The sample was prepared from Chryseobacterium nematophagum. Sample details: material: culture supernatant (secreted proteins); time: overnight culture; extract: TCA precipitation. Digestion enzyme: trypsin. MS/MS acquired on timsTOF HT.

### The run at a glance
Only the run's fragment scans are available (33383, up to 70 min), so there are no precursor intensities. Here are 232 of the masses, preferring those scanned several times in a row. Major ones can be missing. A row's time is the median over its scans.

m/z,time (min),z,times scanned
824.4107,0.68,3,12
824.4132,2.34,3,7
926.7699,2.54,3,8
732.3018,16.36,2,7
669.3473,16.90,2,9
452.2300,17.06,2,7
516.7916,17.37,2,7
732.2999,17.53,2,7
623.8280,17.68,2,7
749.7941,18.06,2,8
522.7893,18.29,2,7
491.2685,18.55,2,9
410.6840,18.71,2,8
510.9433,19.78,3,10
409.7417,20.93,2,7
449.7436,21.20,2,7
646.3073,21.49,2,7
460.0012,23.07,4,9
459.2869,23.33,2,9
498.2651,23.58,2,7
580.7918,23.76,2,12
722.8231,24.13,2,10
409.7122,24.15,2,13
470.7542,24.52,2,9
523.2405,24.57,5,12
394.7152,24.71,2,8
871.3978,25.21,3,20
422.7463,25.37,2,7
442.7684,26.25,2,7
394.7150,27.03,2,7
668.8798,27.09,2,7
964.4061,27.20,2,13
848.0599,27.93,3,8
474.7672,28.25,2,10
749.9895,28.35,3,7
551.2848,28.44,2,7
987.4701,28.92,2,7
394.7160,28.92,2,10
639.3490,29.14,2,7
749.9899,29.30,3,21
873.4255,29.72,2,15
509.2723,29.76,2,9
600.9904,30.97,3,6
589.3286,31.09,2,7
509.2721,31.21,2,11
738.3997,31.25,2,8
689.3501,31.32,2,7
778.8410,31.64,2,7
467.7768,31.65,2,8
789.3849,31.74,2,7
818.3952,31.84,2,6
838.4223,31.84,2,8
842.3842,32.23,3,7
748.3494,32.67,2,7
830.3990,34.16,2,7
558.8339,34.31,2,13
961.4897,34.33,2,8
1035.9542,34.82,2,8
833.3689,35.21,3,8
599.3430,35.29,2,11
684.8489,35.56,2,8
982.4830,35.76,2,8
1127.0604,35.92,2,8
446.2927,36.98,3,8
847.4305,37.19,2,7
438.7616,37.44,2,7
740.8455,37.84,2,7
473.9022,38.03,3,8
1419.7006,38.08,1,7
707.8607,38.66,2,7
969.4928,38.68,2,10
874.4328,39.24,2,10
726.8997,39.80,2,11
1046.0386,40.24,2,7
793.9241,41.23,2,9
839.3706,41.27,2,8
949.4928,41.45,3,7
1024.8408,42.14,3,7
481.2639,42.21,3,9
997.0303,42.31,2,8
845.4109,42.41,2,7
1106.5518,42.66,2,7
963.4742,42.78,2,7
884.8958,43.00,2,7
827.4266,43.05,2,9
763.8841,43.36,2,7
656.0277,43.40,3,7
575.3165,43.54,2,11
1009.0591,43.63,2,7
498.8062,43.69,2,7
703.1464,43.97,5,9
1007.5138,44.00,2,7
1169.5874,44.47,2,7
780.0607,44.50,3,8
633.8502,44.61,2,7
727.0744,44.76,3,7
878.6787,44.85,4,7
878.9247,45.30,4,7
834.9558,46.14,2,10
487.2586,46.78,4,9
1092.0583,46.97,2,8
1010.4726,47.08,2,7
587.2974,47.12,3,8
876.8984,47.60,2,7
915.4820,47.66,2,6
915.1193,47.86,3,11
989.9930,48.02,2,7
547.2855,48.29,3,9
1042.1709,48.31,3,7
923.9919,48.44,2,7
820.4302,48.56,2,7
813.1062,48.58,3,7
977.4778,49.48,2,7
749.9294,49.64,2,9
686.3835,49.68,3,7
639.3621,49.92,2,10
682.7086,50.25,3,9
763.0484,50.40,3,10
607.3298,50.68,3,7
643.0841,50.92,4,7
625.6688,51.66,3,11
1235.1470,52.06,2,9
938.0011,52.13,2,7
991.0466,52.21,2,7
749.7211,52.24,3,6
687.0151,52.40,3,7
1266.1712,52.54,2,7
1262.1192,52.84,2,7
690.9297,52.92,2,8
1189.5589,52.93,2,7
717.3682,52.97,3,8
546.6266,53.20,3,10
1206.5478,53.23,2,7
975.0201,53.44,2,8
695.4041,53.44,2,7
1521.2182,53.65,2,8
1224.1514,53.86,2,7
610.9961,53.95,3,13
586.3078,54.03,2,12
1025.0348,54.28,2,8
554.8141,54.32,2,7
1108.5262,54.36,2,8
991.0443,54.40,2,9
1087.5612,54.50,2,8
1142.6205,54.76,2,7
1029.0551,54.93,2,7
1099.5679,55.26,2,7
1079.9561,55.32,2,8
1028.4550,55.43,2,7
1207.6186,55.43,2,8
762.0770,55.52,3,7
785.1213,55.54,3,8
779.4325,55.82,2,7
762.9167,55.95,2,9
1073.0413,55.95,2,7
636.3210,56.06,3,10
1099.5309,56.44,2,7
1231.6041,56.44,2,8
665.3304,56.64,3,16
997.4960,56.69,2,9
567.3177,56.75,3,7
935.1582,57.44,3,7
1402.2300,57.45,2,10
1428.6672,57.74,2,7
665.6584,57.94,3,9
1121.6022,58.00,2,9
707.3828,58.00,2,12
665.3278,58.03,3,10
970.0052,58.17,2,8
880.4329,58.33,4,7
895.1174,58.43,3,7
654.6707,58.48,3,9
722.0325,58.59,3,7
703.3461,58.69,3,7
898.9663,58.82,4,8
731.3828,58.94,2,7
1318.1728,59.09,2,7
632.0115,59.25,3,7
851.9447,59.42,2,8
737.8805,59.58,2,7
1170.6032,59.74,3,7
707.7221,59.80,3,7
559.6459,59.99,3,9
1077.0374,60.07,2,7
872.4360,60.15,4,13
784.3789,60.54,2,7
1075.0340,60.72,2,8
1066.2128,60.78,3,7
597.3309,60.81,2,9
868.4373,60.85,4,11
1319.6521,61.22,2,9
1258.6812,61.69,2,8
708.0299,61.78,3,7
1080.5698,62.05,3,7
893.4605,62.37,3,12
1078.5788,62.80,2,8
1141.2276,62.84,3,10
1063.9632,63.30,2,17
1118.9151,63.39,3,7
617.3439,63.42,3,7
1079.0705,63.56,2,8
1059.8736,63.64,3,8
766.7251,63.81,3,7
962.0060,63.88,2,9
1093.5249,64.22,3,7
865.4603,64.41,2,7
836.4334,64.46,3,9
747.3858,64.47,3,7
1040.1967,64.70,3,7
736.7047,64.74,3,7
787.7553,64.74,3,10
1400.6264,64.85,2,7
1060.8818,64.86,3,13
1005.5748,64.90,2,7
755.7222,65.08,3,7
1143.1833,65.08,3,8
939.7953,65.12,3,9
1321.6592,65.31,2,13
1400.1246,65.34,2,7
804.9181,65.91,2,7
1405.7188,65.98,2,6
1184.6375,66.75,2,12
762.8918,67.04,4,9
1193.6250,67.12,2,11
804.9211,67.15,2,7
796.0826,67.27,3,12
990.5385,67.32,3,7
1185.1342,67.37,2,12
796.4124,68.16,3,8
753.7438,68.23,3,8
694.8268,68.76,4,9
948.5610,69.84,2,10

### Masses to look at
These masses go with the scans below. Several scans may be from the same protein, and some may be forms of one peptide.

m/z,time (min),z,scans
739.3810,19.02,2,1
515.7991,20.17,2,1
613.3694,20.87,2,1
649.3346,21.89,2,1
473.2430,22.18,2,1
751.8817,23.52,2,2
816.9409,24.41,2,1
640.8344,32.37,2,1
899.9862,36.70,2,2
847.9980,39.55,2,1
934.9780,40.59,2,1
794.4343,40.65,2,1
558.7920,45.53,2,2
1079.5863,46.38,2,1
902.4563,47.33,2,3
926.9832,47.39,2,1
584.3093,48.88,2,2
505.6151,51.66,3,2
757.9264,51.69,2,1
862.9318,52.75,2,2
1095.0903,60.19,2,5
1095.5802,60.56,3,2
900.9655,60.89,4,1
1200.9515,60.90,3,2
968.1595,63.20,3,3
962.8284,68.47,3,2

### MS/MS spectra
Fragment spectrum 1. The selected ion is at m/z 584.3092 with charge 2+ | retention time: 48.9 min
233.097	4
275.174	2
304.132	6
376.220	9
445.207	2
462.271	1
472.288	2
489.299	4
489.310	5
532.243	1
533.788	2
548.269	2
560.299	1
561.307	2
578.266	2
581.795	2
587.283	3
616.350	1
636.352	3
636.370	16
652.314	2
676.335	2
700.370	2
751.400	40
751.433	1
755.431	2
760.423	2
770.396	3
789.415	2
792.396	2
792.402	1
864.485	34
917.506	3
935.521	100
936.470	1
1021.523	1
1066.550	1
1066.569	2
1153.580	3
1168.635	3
Call: TMALDFLTGAK (confidence 99%)
Marked peaks: 233.097 [b2], 275.174 [y3], 304.132 [b3], 376.220 [y4], 489.299 [y5], 532.243 [b5], 533.788 [y10 2+], 636.370 [y6], 751.400 [y7], 792.396 [b7], 864.485 [y8], 917.506 [y9-H2O], 935.521 [y9], 1021.523 [b10], 1066.569 [y10]

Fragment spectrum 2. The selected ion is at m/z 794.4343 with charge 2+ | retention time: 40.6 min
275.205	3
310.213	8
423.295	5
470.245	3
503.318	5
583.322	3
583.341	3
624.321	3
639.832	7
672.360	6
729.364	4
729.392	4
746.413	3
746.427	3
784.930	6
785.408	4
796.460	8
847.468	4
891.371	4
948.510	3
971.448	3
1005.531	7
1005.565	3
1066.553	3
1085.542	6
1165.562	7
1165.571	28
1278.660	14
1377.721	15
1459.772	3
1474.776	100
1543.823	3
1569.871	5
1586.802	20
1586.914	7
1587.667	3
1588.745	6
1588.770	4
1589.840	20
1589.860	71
Call: IPVIC[Carbamidomethyl]GTTGWLDKK (confidence 99%)
Marked peaks: 275.205 [y2], 310.213 [b3], 423.295 [b4], 470.245 [int PVIC[Carbamidomethyl]], 503.318 [y4], 583.322 [b5], 639.832 [y11 2+], 672.360 [y5-NH3], 729.364 [y13-NH3 2+], 729.392 [y6-NH3], 746.413 [y6], 847.468 [y7], 948.510 [y8], 1005.531 [y9], 1085.542 [b10], 1165.571 [y10], 1278.660 [y11], 1377.721 [y12], 1474.776 [y13]

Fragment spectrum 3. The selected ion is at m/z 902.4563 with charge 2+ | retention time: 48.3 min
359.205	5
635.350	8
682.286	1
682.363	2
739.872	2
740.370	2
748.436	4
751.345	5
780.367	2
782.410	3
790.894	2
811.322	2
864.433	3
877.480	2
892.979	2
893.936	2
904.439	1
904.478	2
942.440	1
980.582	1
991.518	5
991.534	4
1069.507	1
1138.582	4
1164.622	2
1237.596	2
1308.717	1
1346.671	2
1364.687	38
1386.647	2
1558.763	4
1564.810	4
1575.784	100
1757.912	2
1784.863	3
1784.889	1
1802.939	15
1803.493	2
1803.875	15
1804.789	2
Call: DIPNPEFNEIYLSPR (confidence 99%)
Marked peaks: 359.205 [y3], 635.350 [y5], 739.872 [y12 2+], 740.370 [y12 2+ isotope], 748.436 [y6], 877.480 [y7], 893.936 [precursor-NH3 2+], 991.518 [y8], 1138.582 [y9], 1346.671 [y11-H2O], 1364.687 [y11], 1558.763 [y13-NH3], 1575.784 [y13]

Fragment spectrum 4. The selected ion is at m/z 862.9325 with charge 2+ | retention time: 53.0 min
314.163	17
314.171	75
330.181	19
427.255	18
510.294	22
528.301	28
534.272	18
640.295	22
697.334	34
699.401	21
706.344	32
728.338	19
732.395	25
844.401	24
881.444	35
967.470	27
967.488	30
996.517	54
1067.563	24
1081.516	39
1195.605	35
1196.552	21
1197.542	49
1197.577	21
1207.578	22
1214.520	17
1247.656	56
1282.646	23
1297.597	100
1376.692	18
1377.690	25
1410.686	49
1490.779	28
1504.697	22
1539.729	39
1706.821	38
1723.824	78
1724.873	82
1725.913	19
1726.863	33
Call: VDDLSQASLVYLMDR (confidence 90%)
Marked peaks: 534.272 [y4], 640.295 [b6-H2O], 697.334 [y5], 996.517 [y8], 1067.563 [y9], 1195.605 [y10], 1282.646 [y11]
Probably co-isolated: ALEITDNSFQDMVLK [z=2] - 314.171 [b3], 427.255 [b4], 528.301 [b5], 844.401 [b8], 967.488 [y8], 1410.686 [y12], 1539.729 [y13]

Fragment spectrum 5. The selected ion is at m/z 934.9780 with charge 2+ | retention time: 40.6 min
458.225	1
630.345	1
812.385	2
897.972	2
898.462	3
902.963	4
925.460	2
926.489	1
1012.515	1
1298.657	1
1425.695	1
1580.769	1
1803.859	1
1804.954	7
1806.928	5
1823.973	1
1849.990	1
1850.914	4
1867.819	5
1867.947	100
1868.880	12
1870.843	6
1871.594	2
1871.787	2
Call: KVDDLSQASLVYLM[Oxidation]DR (confidence 90%)
Marked peaks: 458.225 [b4], 812.385 [y6], 1012.515 [y8], 1298.657 [y11]

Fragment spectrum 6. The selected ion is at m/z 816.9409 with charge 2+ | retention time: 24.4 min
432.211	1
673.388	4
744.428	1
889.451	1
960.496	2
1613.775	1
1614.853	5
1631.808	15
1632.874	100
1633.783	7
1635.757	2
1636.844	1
Call: KYGGNQQLAPITNTK (confidence 60%)
Marked peaks: 673.388 [y6], 744.428 [y7], 889.451 [b8], 960.496 [b9], 1632.874 [precursor]

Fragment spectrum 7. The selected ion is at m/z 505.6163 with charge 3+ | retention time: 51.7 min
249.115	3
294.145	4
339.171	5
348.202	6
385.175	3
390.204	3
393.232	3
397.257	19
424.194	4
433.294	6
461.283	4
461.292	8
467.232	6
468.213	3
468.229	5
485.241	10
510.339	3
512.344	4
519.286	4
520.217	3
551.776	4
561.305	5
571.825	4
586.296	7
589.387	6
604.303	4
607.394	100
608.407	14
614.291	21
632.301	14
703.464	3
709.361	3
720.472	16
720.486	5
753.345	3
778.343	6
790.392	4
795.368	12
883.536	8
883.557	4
Call: QNLEFYLPLHLK (confidence 99%)
Marked peaks: 339.171 [b3-NH3], 348.202 [int PLH], 390.204 [int LEF], 397.257 [y3], 467.232 [b4-H2O], 468.213 [b4-NH3], 485.241 [b4], 510.339 [y4], 571.825 [y9-NH3 2+], 607.394 [y5], 614.291 [b5-H2O], 632.301 [b5], 703.464 [y6-NH3], 720.472 [y6], 778.343 [b6-NH3], 795.368 [b6], 883.536 [y7]

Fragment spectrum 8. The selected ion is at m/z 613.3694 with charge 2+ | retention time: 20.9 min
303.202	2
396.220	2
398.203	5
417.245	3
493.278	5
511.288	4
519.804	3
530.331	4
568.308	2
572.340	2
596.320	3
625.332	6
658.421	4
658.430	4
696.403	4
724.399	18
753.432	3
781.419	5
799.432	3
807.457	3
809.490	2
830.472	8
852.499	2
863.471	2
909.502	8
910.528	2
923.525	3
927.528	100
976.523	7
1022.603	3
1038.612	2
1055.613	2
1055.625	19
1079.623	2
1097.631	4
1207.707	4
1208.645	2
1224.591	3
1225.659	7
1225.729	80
Call: GLKPGDKINVGK (confidence 98%)
Marked peaks: 303.202 [y3], 398.203 [int KPGD], 417.245 [y4], 511.288 [int PGDKI], 519.804 [y10-NH3 2+], 530.331 [y5], 568.308 [b6], 625.332 [int PGDKIN], 658.421 [y6], 696.403 [b7], 809.490 [b8], 830.472 [y8], 909.502 [y9-H2O], 923.525 [b9], 927.528 [y9], 1022.603 [b10], 1038.612 [y10-NH3], 1055.625 [y10], 1079.623 [b11], 1225.729 [precursor]

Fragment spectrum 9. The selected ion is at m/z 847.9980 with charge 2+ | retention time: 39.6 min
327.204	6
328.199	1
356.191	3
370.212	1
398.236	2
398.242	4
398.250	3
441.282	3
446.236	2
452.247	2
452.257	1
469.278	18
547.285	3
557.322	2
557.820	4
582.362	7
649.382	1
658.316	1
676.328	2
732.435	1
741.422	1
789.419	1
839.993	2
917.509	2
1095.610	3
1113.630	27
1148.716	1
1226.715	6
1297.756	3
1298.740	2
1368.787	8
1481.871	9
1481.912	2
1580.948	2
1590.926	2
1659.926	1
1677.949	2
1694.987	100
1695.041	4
Call: NVIAAIPVKLETQNGK (confidence 99%)
Marked peaks: 327.204 [b3], 398.242 [b4], 441.282 [a5], 446.236 [y4], 452.247 [b5-NH3], 469.278 [b5], 547.285 [y5], 557.322 [y10 2+], 582.362 [b6], 649.382 [y12 2+], 658.316 [y6-H2O], 676.328 [y6], 732.435 [y14-H2O 2+], 789.419 [y7], 917.509 [y8], 1095.610 [y10-H2O], 1113.630 [y10], 1148.716 [b11], 1226.715 [y11], 1297.756 [y12], 1368.787 [y13], 1481.871 [y14], 1580.948 [y15], 1694.987 [precursor]

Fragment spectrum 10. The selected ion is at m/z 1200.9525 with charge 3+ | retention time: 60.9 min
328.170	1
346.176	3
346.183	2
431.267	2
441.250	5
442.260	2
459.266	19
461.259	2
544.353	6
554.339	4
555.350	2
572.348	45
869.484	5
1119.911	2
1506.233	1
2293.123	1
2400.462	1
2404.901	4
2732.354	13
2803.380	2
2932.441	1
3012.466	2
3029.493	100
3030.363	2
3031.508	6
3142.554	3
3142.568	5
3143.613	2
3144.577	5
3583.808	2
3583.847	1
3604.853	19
Call: MITIIPEAPENVAAFNATGDVTKEDFENLVVPR (confidence 60%)
Marked peaks: 328.170 [b3-H2O], 346.183 [b3], 431.267 [a4], 441.250 [b4-H2O], 459.266 [b4], 544.353 [a5], 554.339 [b5-H2O], 572.348 [b5], 869.484 [b8], 1506.233 [y28-H2O 2+], 2293.123 [y21], 2732.354 [y25], 2803.380 [y26], 2932.441 [y27], 3012.466 [y28-NH3], 3029.493 [y28], 3142.568 [y29]

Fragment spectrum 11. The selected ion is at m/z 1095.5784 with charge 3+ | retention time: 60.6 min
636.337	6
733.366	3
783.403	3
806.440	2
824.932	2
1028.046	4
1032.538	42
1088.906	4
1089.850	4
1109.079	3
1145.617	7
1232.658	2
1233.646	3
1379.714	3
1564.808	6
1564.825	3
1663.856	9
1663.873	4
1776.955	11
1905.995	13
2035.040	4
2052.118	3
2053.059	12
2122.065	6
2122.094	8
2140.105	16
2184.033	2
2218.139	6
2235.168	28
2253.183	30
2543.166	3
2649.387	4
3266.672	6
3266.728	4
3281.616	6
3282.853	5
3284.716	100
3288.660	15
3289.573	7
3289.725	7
Call: LKETPTAGNLNNPDVVIEFSLPEVAFENVK (confidence 90%)
Marked peaks: 636.337 [y5], 733.366 [b14 2+], 806.440 [y7], 1032.538 [y9], 1145.617 [y10], 1232.658 [y11], 1379.714 [y12], 1564.808 [b15], 1663.873 [b16], 1776.955 [b17], 1905.995 [b18], 2035.040 [b19-H2O], 2053.059 [b19], 2122.094 [b20-H2O], 2140.105 [b20], 2235.168 [b21-H2O], 2253.183 [b21], 2649.387 [b25], 3284.716 [precursor]

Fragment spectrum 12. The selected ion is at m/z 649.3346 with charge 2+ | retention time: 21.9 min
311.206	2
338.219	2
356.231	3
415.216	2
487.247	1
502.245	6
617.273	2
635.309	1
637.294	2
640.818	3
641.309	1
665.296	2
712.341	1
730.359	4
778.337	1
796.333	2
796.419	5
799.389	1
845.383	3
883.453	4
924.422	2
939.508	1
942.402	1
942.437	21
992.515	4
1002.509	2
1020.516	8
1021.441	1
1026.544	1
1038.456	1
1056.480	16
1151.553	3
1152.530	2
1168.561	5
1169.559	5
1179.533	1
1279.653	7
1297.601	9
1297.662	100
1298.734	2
Call: KLNPDLDSHMK (confidence 99%)
Marked peaks: 338.219 [b3-H2O], 356.231 [b3], 415.216 [y3], 502.245 [y4], 617.273 [y5], 640.818 [precursor-NH3 2+], 712.341 [y6-H2O], 730.359 [y6], 796.419 [b7], 845.383 [y7], 883.453 [b8], 924.422 [y8-H2O], 942.437 [y8], 992.515 [a9], 1002.509 [b9-H2O], 1020.516 [b9], 1056.480 [y9], 1151.553 [b10], 1152.530 [y10-NH3], 1169.559 [y10], 1297.662 [precursor]

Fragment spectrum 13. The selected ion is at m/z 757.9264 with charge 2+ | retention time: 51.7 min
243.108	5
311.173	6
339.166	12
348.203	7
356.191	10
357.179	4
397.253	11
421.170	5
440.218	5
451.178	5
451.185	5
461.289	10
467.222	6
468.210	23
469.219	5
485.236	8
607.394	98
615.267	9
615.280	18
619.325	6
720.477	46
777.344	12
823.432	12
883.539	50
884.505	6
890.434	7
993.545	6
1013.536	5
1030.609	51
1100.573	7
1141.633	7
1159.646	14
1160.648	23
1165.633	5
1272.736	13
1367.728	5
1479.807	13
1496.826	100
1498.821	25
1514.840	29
Same neutral mass as scan 7, in a different charge state and at about the same time. Recurring here: that scan's b4, y3, y5, y6 and y7.
Call: QNLEFYLPLHLK (confidence 99%)
Marked peaks: 243.108 [b2], 339.166 [b3-NH3], 348.203 [int PLH], 356.191 [b3], 357.179 [int NLE], 397.253 [y3], 461.289 [int LPLH], 467.222 [b4-H2O], 468.210 [b4-NH3], 485.236 [b4], 607.394 [y5], 615.280 [b5-NH3], 619.325 [b10-H2O 2+], 720.477 [y6], 883.539 [y7], 890.434 [b7-H2O], 1030.609 [y8], 1100.573 [b9-H2O], 1141.633 [y9-H2O], 1159.646 [y9], 1272.736 [y10], 1514.840 [precursor]

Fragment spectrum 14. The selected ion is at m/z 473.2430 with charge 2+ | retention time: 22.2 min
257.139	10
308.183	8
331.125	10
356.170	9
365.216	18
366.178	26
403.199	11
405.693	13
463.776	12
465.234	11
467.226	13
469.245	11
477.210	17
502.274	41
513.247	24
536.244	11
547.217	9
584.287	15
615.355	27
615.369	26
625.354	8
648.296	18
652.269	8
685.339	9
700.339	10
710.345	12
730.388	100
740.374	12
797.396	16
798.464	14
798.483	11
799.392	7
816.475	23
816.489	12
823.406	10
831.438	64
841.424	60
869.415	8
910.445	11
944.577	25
Call: NTDLHFAK (confidence 99%)
Marked peaks: 308.183 [y5 2+], 331.125 [b3], 356.170 [int HFA], 365.216 [y3], 366.178 [int DLH], 467.226 [int TDLH], 502.274 [y4], 513.247 [int DLHF], 615.355 [y5], 730.388 [y6], 831.438 [y7]

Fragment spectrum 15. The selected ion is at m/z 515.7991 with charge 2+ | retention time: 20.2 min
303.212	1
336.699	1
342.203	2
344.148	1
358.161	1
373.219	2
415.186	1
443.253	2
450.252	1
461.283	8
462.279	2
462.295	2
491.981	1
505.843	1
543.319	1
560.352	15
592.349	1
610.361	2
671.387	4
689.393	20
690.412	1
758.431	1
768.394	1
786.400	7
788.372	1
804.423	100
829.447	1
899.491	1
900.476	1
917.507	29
Call: IIDEVASKR (confidence 99%)
Marked peaks: 303.212 [y2], 342.203 [b3], 344.148 [int DEV], 358.161 [int IDE], 373.219 [y3-NH3], 450.252 [y8-H2O 2+], 461.283 [y4], 560.352 [y5], 671.387 [y6-H2O], 689.393 [y6], 804.423 [y7], 899.491 [y8-H2O], 900.476 [y8-NH3], 917.507 [y8]

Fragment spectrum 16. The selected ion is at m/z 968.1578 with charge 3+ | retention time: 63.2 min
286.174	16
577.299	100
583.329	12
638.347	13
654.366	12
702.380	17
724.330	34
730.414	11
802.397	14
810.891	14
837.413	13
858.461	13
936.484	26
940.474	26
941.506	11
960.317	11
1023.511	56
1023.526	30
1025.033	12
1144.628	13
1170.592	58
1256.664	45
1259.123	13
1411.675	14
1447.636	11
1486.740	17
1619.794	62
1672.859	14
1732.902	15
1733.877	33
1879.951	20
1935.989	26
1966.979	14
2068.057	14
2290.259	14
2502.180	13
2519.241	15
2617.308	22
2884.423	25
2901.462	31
Call: TAIVTDKEGVQNFTDIFSVLM[Oxidation]PGEFK (confidence 90%)
Marked peaks: 286.174 [b3], 577.299 [y5], 724.330 [y6], 837.413 [y7], 858.461 [b8], 936.484 [y8], 940.474 [b17 2+], 1023.511 [y9], 1025.033 [b19-NH3 2+], 1170.592 [y10], 1256.664 [b12], 1486.740 [b14-H2O], 1619.794 [b15], 1732.902 [b16], 1879.951 [b17], 1966.979 [b18], 2617.308 [y23]

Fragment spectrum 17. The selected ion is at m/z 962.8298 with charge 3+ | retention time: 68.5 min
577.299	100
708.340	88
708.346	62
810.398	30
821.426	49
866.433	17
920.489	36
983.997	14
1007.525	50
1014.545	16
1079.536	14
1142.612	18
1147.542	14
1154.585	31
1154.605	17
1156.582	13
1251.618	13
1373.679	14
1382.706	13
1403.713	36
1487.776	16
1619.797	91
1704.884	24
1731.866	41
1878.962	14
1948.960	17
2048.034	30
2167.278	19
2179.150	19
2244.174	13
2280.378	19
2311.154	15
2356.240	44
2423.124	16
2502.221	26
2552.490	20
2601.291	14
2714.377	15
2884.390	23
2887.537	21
Against scan 16, the neutral mass is about 15.98 Da lighter. The peaks in common include that scan's b15 and y5. Shifted by that mass: that scan's y6 to 708.340, y7 to 821.426, y8 to 920.489, y9 to 1007.525, y10 to 1154.585.
Call: TAIVTDKEGVQNFTDIFSVLMPGEFK (confidence 99%)
Marked peaks: 577.299 [y5], 708.340 [y6], 810.398 [b15 2+], 821.426 [y7], 920.489 [y8], 983.997 [b18 2+], 1007.525 [y9], 1014.545 [b10], 1079.536 [y19 2+], 1142.612 [b11], 1154.585 [y10], 1251.618 [y22 2+], 1382.706 [y12], 1403.713 [b13], 1619.797 [b15], 1948.960 [b18-H2O], 2048.034 [b19-H2O], 2179.150 [b20], 2502.221 [y22], 2601.291 [y23], 2714.377 [y24]

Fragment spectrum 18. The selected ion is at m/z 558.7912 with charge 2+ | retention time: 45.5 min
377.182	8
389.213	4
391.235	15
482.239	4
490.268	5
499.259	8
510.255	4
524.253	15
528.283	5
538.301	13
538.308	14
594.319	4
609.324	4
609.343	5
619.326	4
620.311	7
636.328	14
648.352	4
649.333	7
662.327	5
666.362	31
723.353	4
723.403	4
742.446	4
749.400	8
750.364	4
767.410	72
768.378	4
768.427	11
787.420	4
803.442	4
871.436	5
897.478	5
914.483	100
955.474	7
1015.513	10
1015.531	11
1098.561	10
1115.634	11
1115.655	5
Call: TTFTQFLMK (confidence 99%)
Marked peaks: 377.182 [int FTQ], 391.235 [y3], 490.268 [int TQFL], 499.259 [y8-H2O 2+], 524.253 [int FTQF], 538.308 [y4], 649.333 [y5-NH3], 666.362 [y5], 749.400 [y6-H2O], 767.410 [y6], 914.483 [y7], 1015.531 [y8]

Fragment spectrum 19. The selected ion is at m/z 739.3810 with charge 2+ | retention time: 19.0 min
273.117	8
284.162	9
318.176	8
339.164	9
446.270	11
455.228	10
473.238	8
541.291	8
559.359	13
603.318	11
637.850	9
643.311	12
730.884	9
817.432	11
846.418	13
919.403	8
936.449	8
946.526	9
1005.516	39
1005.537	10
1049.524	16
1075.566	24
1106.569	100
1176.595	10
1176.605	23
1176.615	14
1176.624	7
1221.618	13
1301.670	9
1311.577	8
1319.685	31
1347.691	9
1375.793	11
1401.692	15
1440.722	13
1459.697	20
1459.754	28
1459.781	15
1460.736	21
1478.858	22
Call: SANVTSTEEIKGNK (confidence 99%)
Marked peaks: 273.117 [b3], 318.176 [y3], 446.270 [y4], 455.228 [b5-H2O], 473.238 [b5], 559.359 [y5], 603.318 [y11 2+], 643.311 [b7-H2O], 817.432 [y7], 919.403 [b9], 1005.516 [y9], 1106.569 [y10], 1301.670 [y12-H2O], 1319.685 [y12]

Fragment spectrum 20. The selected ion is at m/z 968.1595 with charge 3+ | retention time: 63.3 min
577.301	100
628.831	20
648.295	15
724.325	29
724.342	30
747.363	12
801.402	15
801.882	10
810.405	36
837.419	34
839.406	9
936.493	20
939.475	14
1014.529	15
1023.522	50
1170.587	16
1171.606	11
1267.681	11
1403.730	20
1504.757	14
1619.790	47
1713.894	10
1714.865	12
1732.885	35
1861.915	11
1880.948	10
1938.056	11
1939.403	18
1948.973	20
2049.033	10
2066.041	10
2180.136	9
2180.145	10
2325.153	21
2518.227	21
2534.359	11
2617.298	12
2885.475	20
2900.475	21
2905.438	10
The same precursor as scan 16 and at about the same time. The peaks in common include scan 16's b16, y5, y6, y7, y8, y9, y10 and y23.
Call: TAIVTDKEGVQNFTDIFSVLM[Oxidation]PGEFK (confidence 99%)
Marked peaks: 577.301 [y5], 628.831 [b12 2+], 724.342 [y6], 801.402 [b15-H2O 2+], 801.882 [b15-NH3 2+], 810.405 [b15 2+], 837.419 [y7], 936.493 [y8], 1023.522 [y9], 1170.587 [y10], 1403.730 [b13], 1504.757 [b14], 1619.790 [b15], 1714.865 [b16-H2O], 1732.885 [b16], 1861.915 [b17-H2O], 1948.973 [b18-H2O], 2049.033 [b19-NH3], 2066.041 [b19], 2518.227 [y22], 2617.298 [y23]

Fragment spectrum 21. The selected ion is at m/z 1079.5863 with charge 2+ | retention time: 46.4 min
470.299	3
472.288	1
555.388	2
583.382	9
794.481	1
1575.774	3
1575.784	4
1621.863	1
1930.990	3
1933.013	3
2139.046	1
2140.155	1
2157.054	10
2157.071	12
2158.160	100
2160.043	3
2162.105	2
Call: LIKDIPNPEFNEIYLSPR (confidence 60%)
Marked peaks: 470.299 [b4], 472.288 [y4], 555.388 [a5], 583.382 [b5], 794.481 [b7], 1575.784 [y13], 2158.160 [precursor]

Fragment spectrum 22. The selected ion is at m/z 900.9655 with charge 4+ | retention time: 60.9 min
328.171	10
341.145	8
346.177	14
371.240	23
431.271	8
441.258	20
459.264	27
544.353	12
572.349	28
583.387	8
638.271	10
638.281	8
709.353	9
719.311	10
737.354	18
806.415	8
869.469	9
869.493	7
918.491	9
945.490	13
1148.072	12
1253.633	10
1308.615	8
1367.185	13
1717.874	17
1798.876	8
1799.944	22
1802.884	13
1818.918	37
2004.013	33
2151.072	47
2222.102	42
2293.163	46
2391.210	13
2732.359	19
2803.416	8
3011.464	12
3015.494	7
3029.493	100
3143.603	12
Call: MITIIPEAPENVAAFNATGDVTKEDFENLVVPR (confidence 90%)
Marked peaks: 328.171 [b3-H2O], 341.145 [int PEN], 346.177 [b3], 371.240 [y3], 431.271 [a4], 441.258 [b4-H2O], 459.264 [b4], 544.353 [a5], 572.349 [b5], 583.387 [y5], 638.281 [int PEAPEN], 869.469 [b8], 945.490 [y17 2+], 1253.633 [y23 2+], 1717.874 [y15], 1818.918 [y16], 2004.013 [y18], 2151.072 [y19], 2222.102 [y20], 2293.163 [y21], 2732.359 [y25], 2803.416 [y26], 3011.464 [y28-H2O], 3029.493 [y28]

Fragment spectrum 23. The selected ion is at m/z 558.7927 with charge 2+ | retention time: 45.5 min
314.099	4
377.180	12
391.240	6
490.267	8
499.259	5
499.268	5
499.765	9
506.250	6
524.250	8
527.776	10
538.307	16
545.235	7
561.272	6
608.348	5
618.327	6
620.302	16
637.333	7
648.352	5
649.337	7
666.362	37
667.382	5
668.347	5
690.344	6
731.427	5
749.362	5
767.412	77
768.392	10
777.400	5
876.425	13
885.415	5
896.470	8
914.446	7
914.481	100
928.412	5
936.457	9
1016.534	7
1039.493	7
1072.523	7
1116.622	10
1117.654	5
Same precursor as scan 18 and at about the same time. Shared peaks include that scan's y3, y4, y5, y6 and y7.
Call: TTFTQFLMK (confidence 99%)
Marked peaks: 377.180 [int FTQ], 391.240 [y3], 490.267 [int TQFL], 499.259 [y8-H2O 2+], 524.250 [int FTQF], 538.307 [y4], 561.272 [b5-H2O], 649.337 [y5-NH3], 666.362 [y5], 767.412 [y6], 896.470 [y7-H2O], 914.481 [y7]

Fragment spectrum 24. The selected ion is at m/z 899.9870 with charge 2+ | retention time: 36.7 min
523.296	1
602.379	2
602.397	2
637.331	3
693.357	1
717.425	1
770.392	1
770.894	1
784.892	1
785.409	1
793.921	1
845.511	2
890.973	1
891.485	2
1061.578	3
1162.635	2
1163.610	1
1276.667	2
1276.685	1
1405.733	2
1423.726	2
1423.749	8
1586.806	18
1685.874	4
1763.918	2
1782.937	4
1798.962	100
Call: IVYFNTSEKDLQTIK (confidence 99%)
Marked peaks: 523.296 [b4], 602.379 [y5], 637.331 [b5], 717.425 [y6], 770.392 [b13 2+], 770.894 [b13 2+ isotope], 784.892 [y13-H2O 2+], 793.921 [y13 2+], 845.511 [y7], 890.973 [precursor-H2O 2+], 891.485 [precursor-NH3 2+], 1061.578 [y9], 1162.635 [y10], 1276.667 [y11], 1405.733 [y12-H2O], 1423.749 [y12], 1586.806 [y13], 1685.874 [y14], 1798.962 [precursor]

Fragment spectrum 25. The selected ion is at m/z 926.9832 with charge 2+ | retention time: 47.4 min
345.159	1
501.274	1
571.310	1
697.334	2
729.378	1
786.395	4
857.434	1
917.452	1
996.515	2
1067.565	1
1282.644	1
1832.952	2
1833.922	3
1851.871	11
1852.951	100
Relative to scan 4, this peptide measures about 128.10 Da heavier. Recurring here: scan 4's y5, y8, y9 and y11.
Call: KVDDLSQASLVYLMDR (confidence 90%)
Marked peaks: 571.310 [b5], 697.334 [y5], 786.395 [b7], 857.434 [b8], 996.515 [y8], 1067.565 [y9], 1282.644 [y11], 1852.951 [precursor]

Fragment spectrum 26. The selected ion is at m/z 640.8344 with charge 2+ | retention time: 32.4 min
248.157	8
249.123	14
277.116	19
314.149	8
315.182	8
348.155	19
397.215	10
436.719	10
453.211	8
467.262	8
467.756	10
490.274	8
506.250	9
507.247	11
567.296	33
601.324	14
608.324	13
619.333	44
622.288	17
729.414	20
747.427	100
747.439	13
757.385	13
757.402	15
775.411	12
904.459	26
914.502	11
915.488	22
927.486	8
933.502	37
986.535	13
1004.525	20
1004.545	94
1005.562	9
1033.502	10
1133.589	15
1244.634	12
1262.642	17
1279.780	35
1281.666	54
Call: FEAWKLEETK (confidence 99%)
Marked peaks: 248.157 [y2], 249.123 [a2], 277.116 [b2], 315.182 [int WK], 348.155 [b3], 467.262 [y7 2+], 506.250 [y4], 567.296 [y9 2+], 601.324 [y5-H2O], 619.333 [y5], 729.414 [y6-H2O], 747.427 [y6], 757.402 [b6-H2O], 775.411 [b6], 904.459 [b7], 915.488 [y7-H2O], 933.502 [y7], 986.535 [y8-H2O], 1004.545 [y8], 1033.502 [b8], 1133.589 [y9]

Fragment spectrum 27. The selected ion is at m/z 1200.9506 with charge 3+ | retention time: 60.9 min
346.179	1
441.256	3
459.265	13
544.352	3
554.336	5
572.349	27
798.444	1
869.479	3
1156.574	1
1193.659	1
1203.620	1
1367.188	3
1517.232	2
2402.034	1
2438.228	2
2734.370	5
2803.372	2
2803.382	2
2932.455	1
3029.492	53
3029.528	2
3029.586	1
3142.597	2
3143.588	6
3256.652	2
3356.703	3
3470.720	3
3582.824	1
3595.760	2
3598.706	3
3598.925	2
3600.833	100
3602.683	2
The same neutral mass as scan 22, in a different charge state and at about the same time. Recurring here: scan 22's b3, b4, b5, b8, y26 and y28.
Call: MITIIPEAPENVAAFNATGDVTKEDFENLVVPR (confidence 60%)
Marked peaks: 346.179 [b3], 441.256 [b4-H2O], 459.265 [b4], 544.352 [a5], 554.336 [b5-H2O], 572.349 [b5], 798.444 [b7], 869.479 [b8], 2803.382 [y26], 2932.455 [y27], 3029.492 [y28], 3142.597 [y29], 3356.703 [y31], 3600.833 [precursor]

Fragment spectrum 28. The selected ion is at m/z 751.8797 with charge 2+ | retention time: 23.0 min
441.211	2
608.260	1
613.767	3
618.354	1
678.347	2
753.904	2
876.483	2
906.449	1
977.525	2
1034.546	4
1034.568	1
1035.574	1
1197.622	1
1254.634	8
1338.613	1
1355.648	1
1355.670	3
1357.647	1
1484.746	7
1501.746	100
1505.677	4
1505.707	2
Call: FTGYGTSDKNTALK (confidence 90%)
Marked peaks: 613.767 [b12-NH3 2+], 678.347 [y13 2+], 876.483 [y8], 977.525 [y9], 1034.546 [y10], 1197.622 [y11], 1254.634 [y12], 1338.613 [b13-H2O], 1355.670 [y13]

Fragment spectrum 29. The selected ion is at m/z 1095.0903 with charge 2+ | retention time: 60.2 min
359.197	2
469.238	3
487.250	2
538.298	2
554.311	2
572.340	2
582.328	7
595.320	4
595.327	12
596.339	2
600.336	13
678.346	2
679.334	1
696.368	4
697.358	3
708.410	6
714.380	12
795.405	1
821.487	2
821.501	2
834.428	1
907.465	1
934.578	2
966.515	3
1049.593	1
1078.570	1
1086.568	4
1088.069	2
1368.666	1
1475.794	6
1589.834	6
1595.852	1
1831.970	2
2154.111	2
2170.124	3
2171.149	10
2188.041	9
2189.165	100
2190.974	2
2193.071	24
Call: GSLTQINPNNTDLIIGPFFK (confidence 99%)
Marked peaks: 359.197 [b4], 469.238 [b5-H2O], 487.250 [b5], 538.298 [y4], 572.340 [a6], 582.328 [b6-H2O], 595.327 [y5], 600.336 [b6], 696.368 [b7-H2O], 697.358 [b7-NH3], 708.410 [y6], 714.380 [b7], 795.405 [y14 2+], 821.487 [y7], 907.465 [b9-H2O], 934.578 [y8], 966.515 [y17 2+], 1049.593 [y9], 1086.568 [precursor-NH3 2+], 1368.666 [b13], 1475.794 [y13], 1589.834 [y14], 2189.165 [precursor]

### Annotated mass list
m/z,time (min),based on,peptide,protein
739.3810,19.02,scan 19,SANVTSTEEIKGNK,LysM peptidoglycan-binding domain-containing protein (A0A3M7LFW1)
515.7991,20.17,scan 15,IIDEVASKR,dapB
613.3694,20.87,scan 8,GLKPGDKINVGK,LysM peptidoglycan-binding domain-containing protein (A0A3M7LFW1)
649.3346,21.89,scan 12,KLNPDLDSHMK,LysM peptidoglycan-binding domain-containing protein (A0A3M7LFW1)
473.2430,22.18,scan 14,NTDLHFAK,Aminopeptidase (A0A3M7L8Z8)
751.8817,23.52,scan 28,FTGYGTSDKNTALK,Aminopeptidase (A0A3M7L8Z8)
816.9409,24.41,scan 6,KYGGNQQLAPITNTK (uncertain),"LysM peptidoglycan-binding domain-containing protein (A0A3M7LFW1), if the peptide is right"
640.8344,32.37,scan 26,FEAWKLEETK,dapB
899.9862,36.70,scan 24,IVYFNTSEKDLQTIK,Aminopeptidase (A0A3M7L8Z8)
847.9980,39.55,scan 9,NVIAAIPVKLETQNGK,Aminopeptidase (A0A3M7L8Z8)
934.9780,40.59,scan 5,KVDDLSQASLVYLM[Oxidation]DR,LysM peptidoglycan-binding domain-containing protein (A0A3M7LFW1)
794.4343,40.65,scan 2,IPVIC[Carbamidomethyl]GTTGWLDKK,dapB
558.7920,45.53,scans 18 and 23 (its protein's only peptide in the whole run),TTFTQFLMK,tsaE (rests on one peptide)
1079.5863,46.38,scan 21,LIKDIPNPEFNEIYLSPR (uncertain),"Aminopeptidase (A0A3M7L8Z8), if the peptide is right"
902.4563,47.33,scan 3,DIPNPEFNEIYLSPR,Aminopeptidase (A0A3M7L8Z8)
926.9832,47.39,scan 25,KVDDLSQASLVYLMDR,LysM peptidoglycan-binding domain-containing protein (A0A3M7LFW1)
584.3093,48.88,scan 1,TMALDFLTGAK,LysM peptidoglycan-binding domain-containing protein (A0A3M7LFW1)
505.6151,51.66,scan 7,QNLEFYLPLHLK,Aminopeptidase (A0A3M7L8Z8)
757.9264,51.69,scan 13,QNLEFYLPLHLK,Aminopeptidase (A0A3M7L8Z8)
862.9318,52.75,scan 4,VDDLSQASLVYLMDR,LysM peptidoglycan-binding domain-containing protein (A0A3M7LFW1)
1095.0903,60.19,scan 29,GSLTQINPNNTDLIIGPFFK,LysM peptidoglycan-binding domain-containing protein (A0A3M7LFW1)
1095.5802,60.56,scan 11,LKETPTAGNLNNPDVVIEFSLPEVAFENVK,dapB
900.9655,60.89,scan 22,MITIIPEAPENVAAFNATGDVTKEDFENLVVPR,STAS/SEC14 domain-containing protein (A0A3M7THL3)
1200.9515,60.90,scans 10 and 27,MITIIPEAPENVAAFNATGDVTKEDFENLVVPR (uncertain),"STAS/SEC14 domain-containing protein (A0A3M7THL3), if the peptide is right"
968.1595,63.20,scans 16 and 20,TAIVTDKEGVQNFTDIFSVLM[Oxidation]PGEFK,STAS/SEC14 domain-containing protein (A0A3M7THL3)
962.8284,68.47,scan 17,TAIVTDKEGVQNFTDIFSVLMPGEFK,STAS/SEC14 domain-containing protein (A0A3M7THL3)

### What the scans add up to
- Scans 1, 4, 5, 8, 12, 19, 25 and 29: 7 peptides of LysM peptidoglycan-binding domain-containing protein (D1632_03620, A0A3M7LFW1). These scans cover residues 103-113, 192-217, 321-331, 359-378 and 531-546 of its 632 residues. Scan 6 may belong here too.
- Scans 2, 11, 15 and 26: 4 peptides of 4-hydroxy-tetrahydrodipicolinate reductase (dapB, A0A3M7L7R7). These scans cover residues 14-22, 30-59, 66-79 and 157-166 of its 233 residues.
- Scans 3, 7, 9, 13, 14, 24 and 28: 6 peptides of Aminopeptidase (D1632_16650, A0A3M7L8Z8). These scans cover residues 51-65, 89-96, 155-168, 267-278, 521-536 and 602-616 of its 947 residues. Scan 21 may belong here too.
- Scans 16, 17, 20 and 22: 2 peptides of STAS/SEC14 domain-containing protein (D1631_14490, A0A3M7THL3). These scans cover residues 1-33 and 79-104 of its 126 residues. Scans 10 and 27 may belong here too.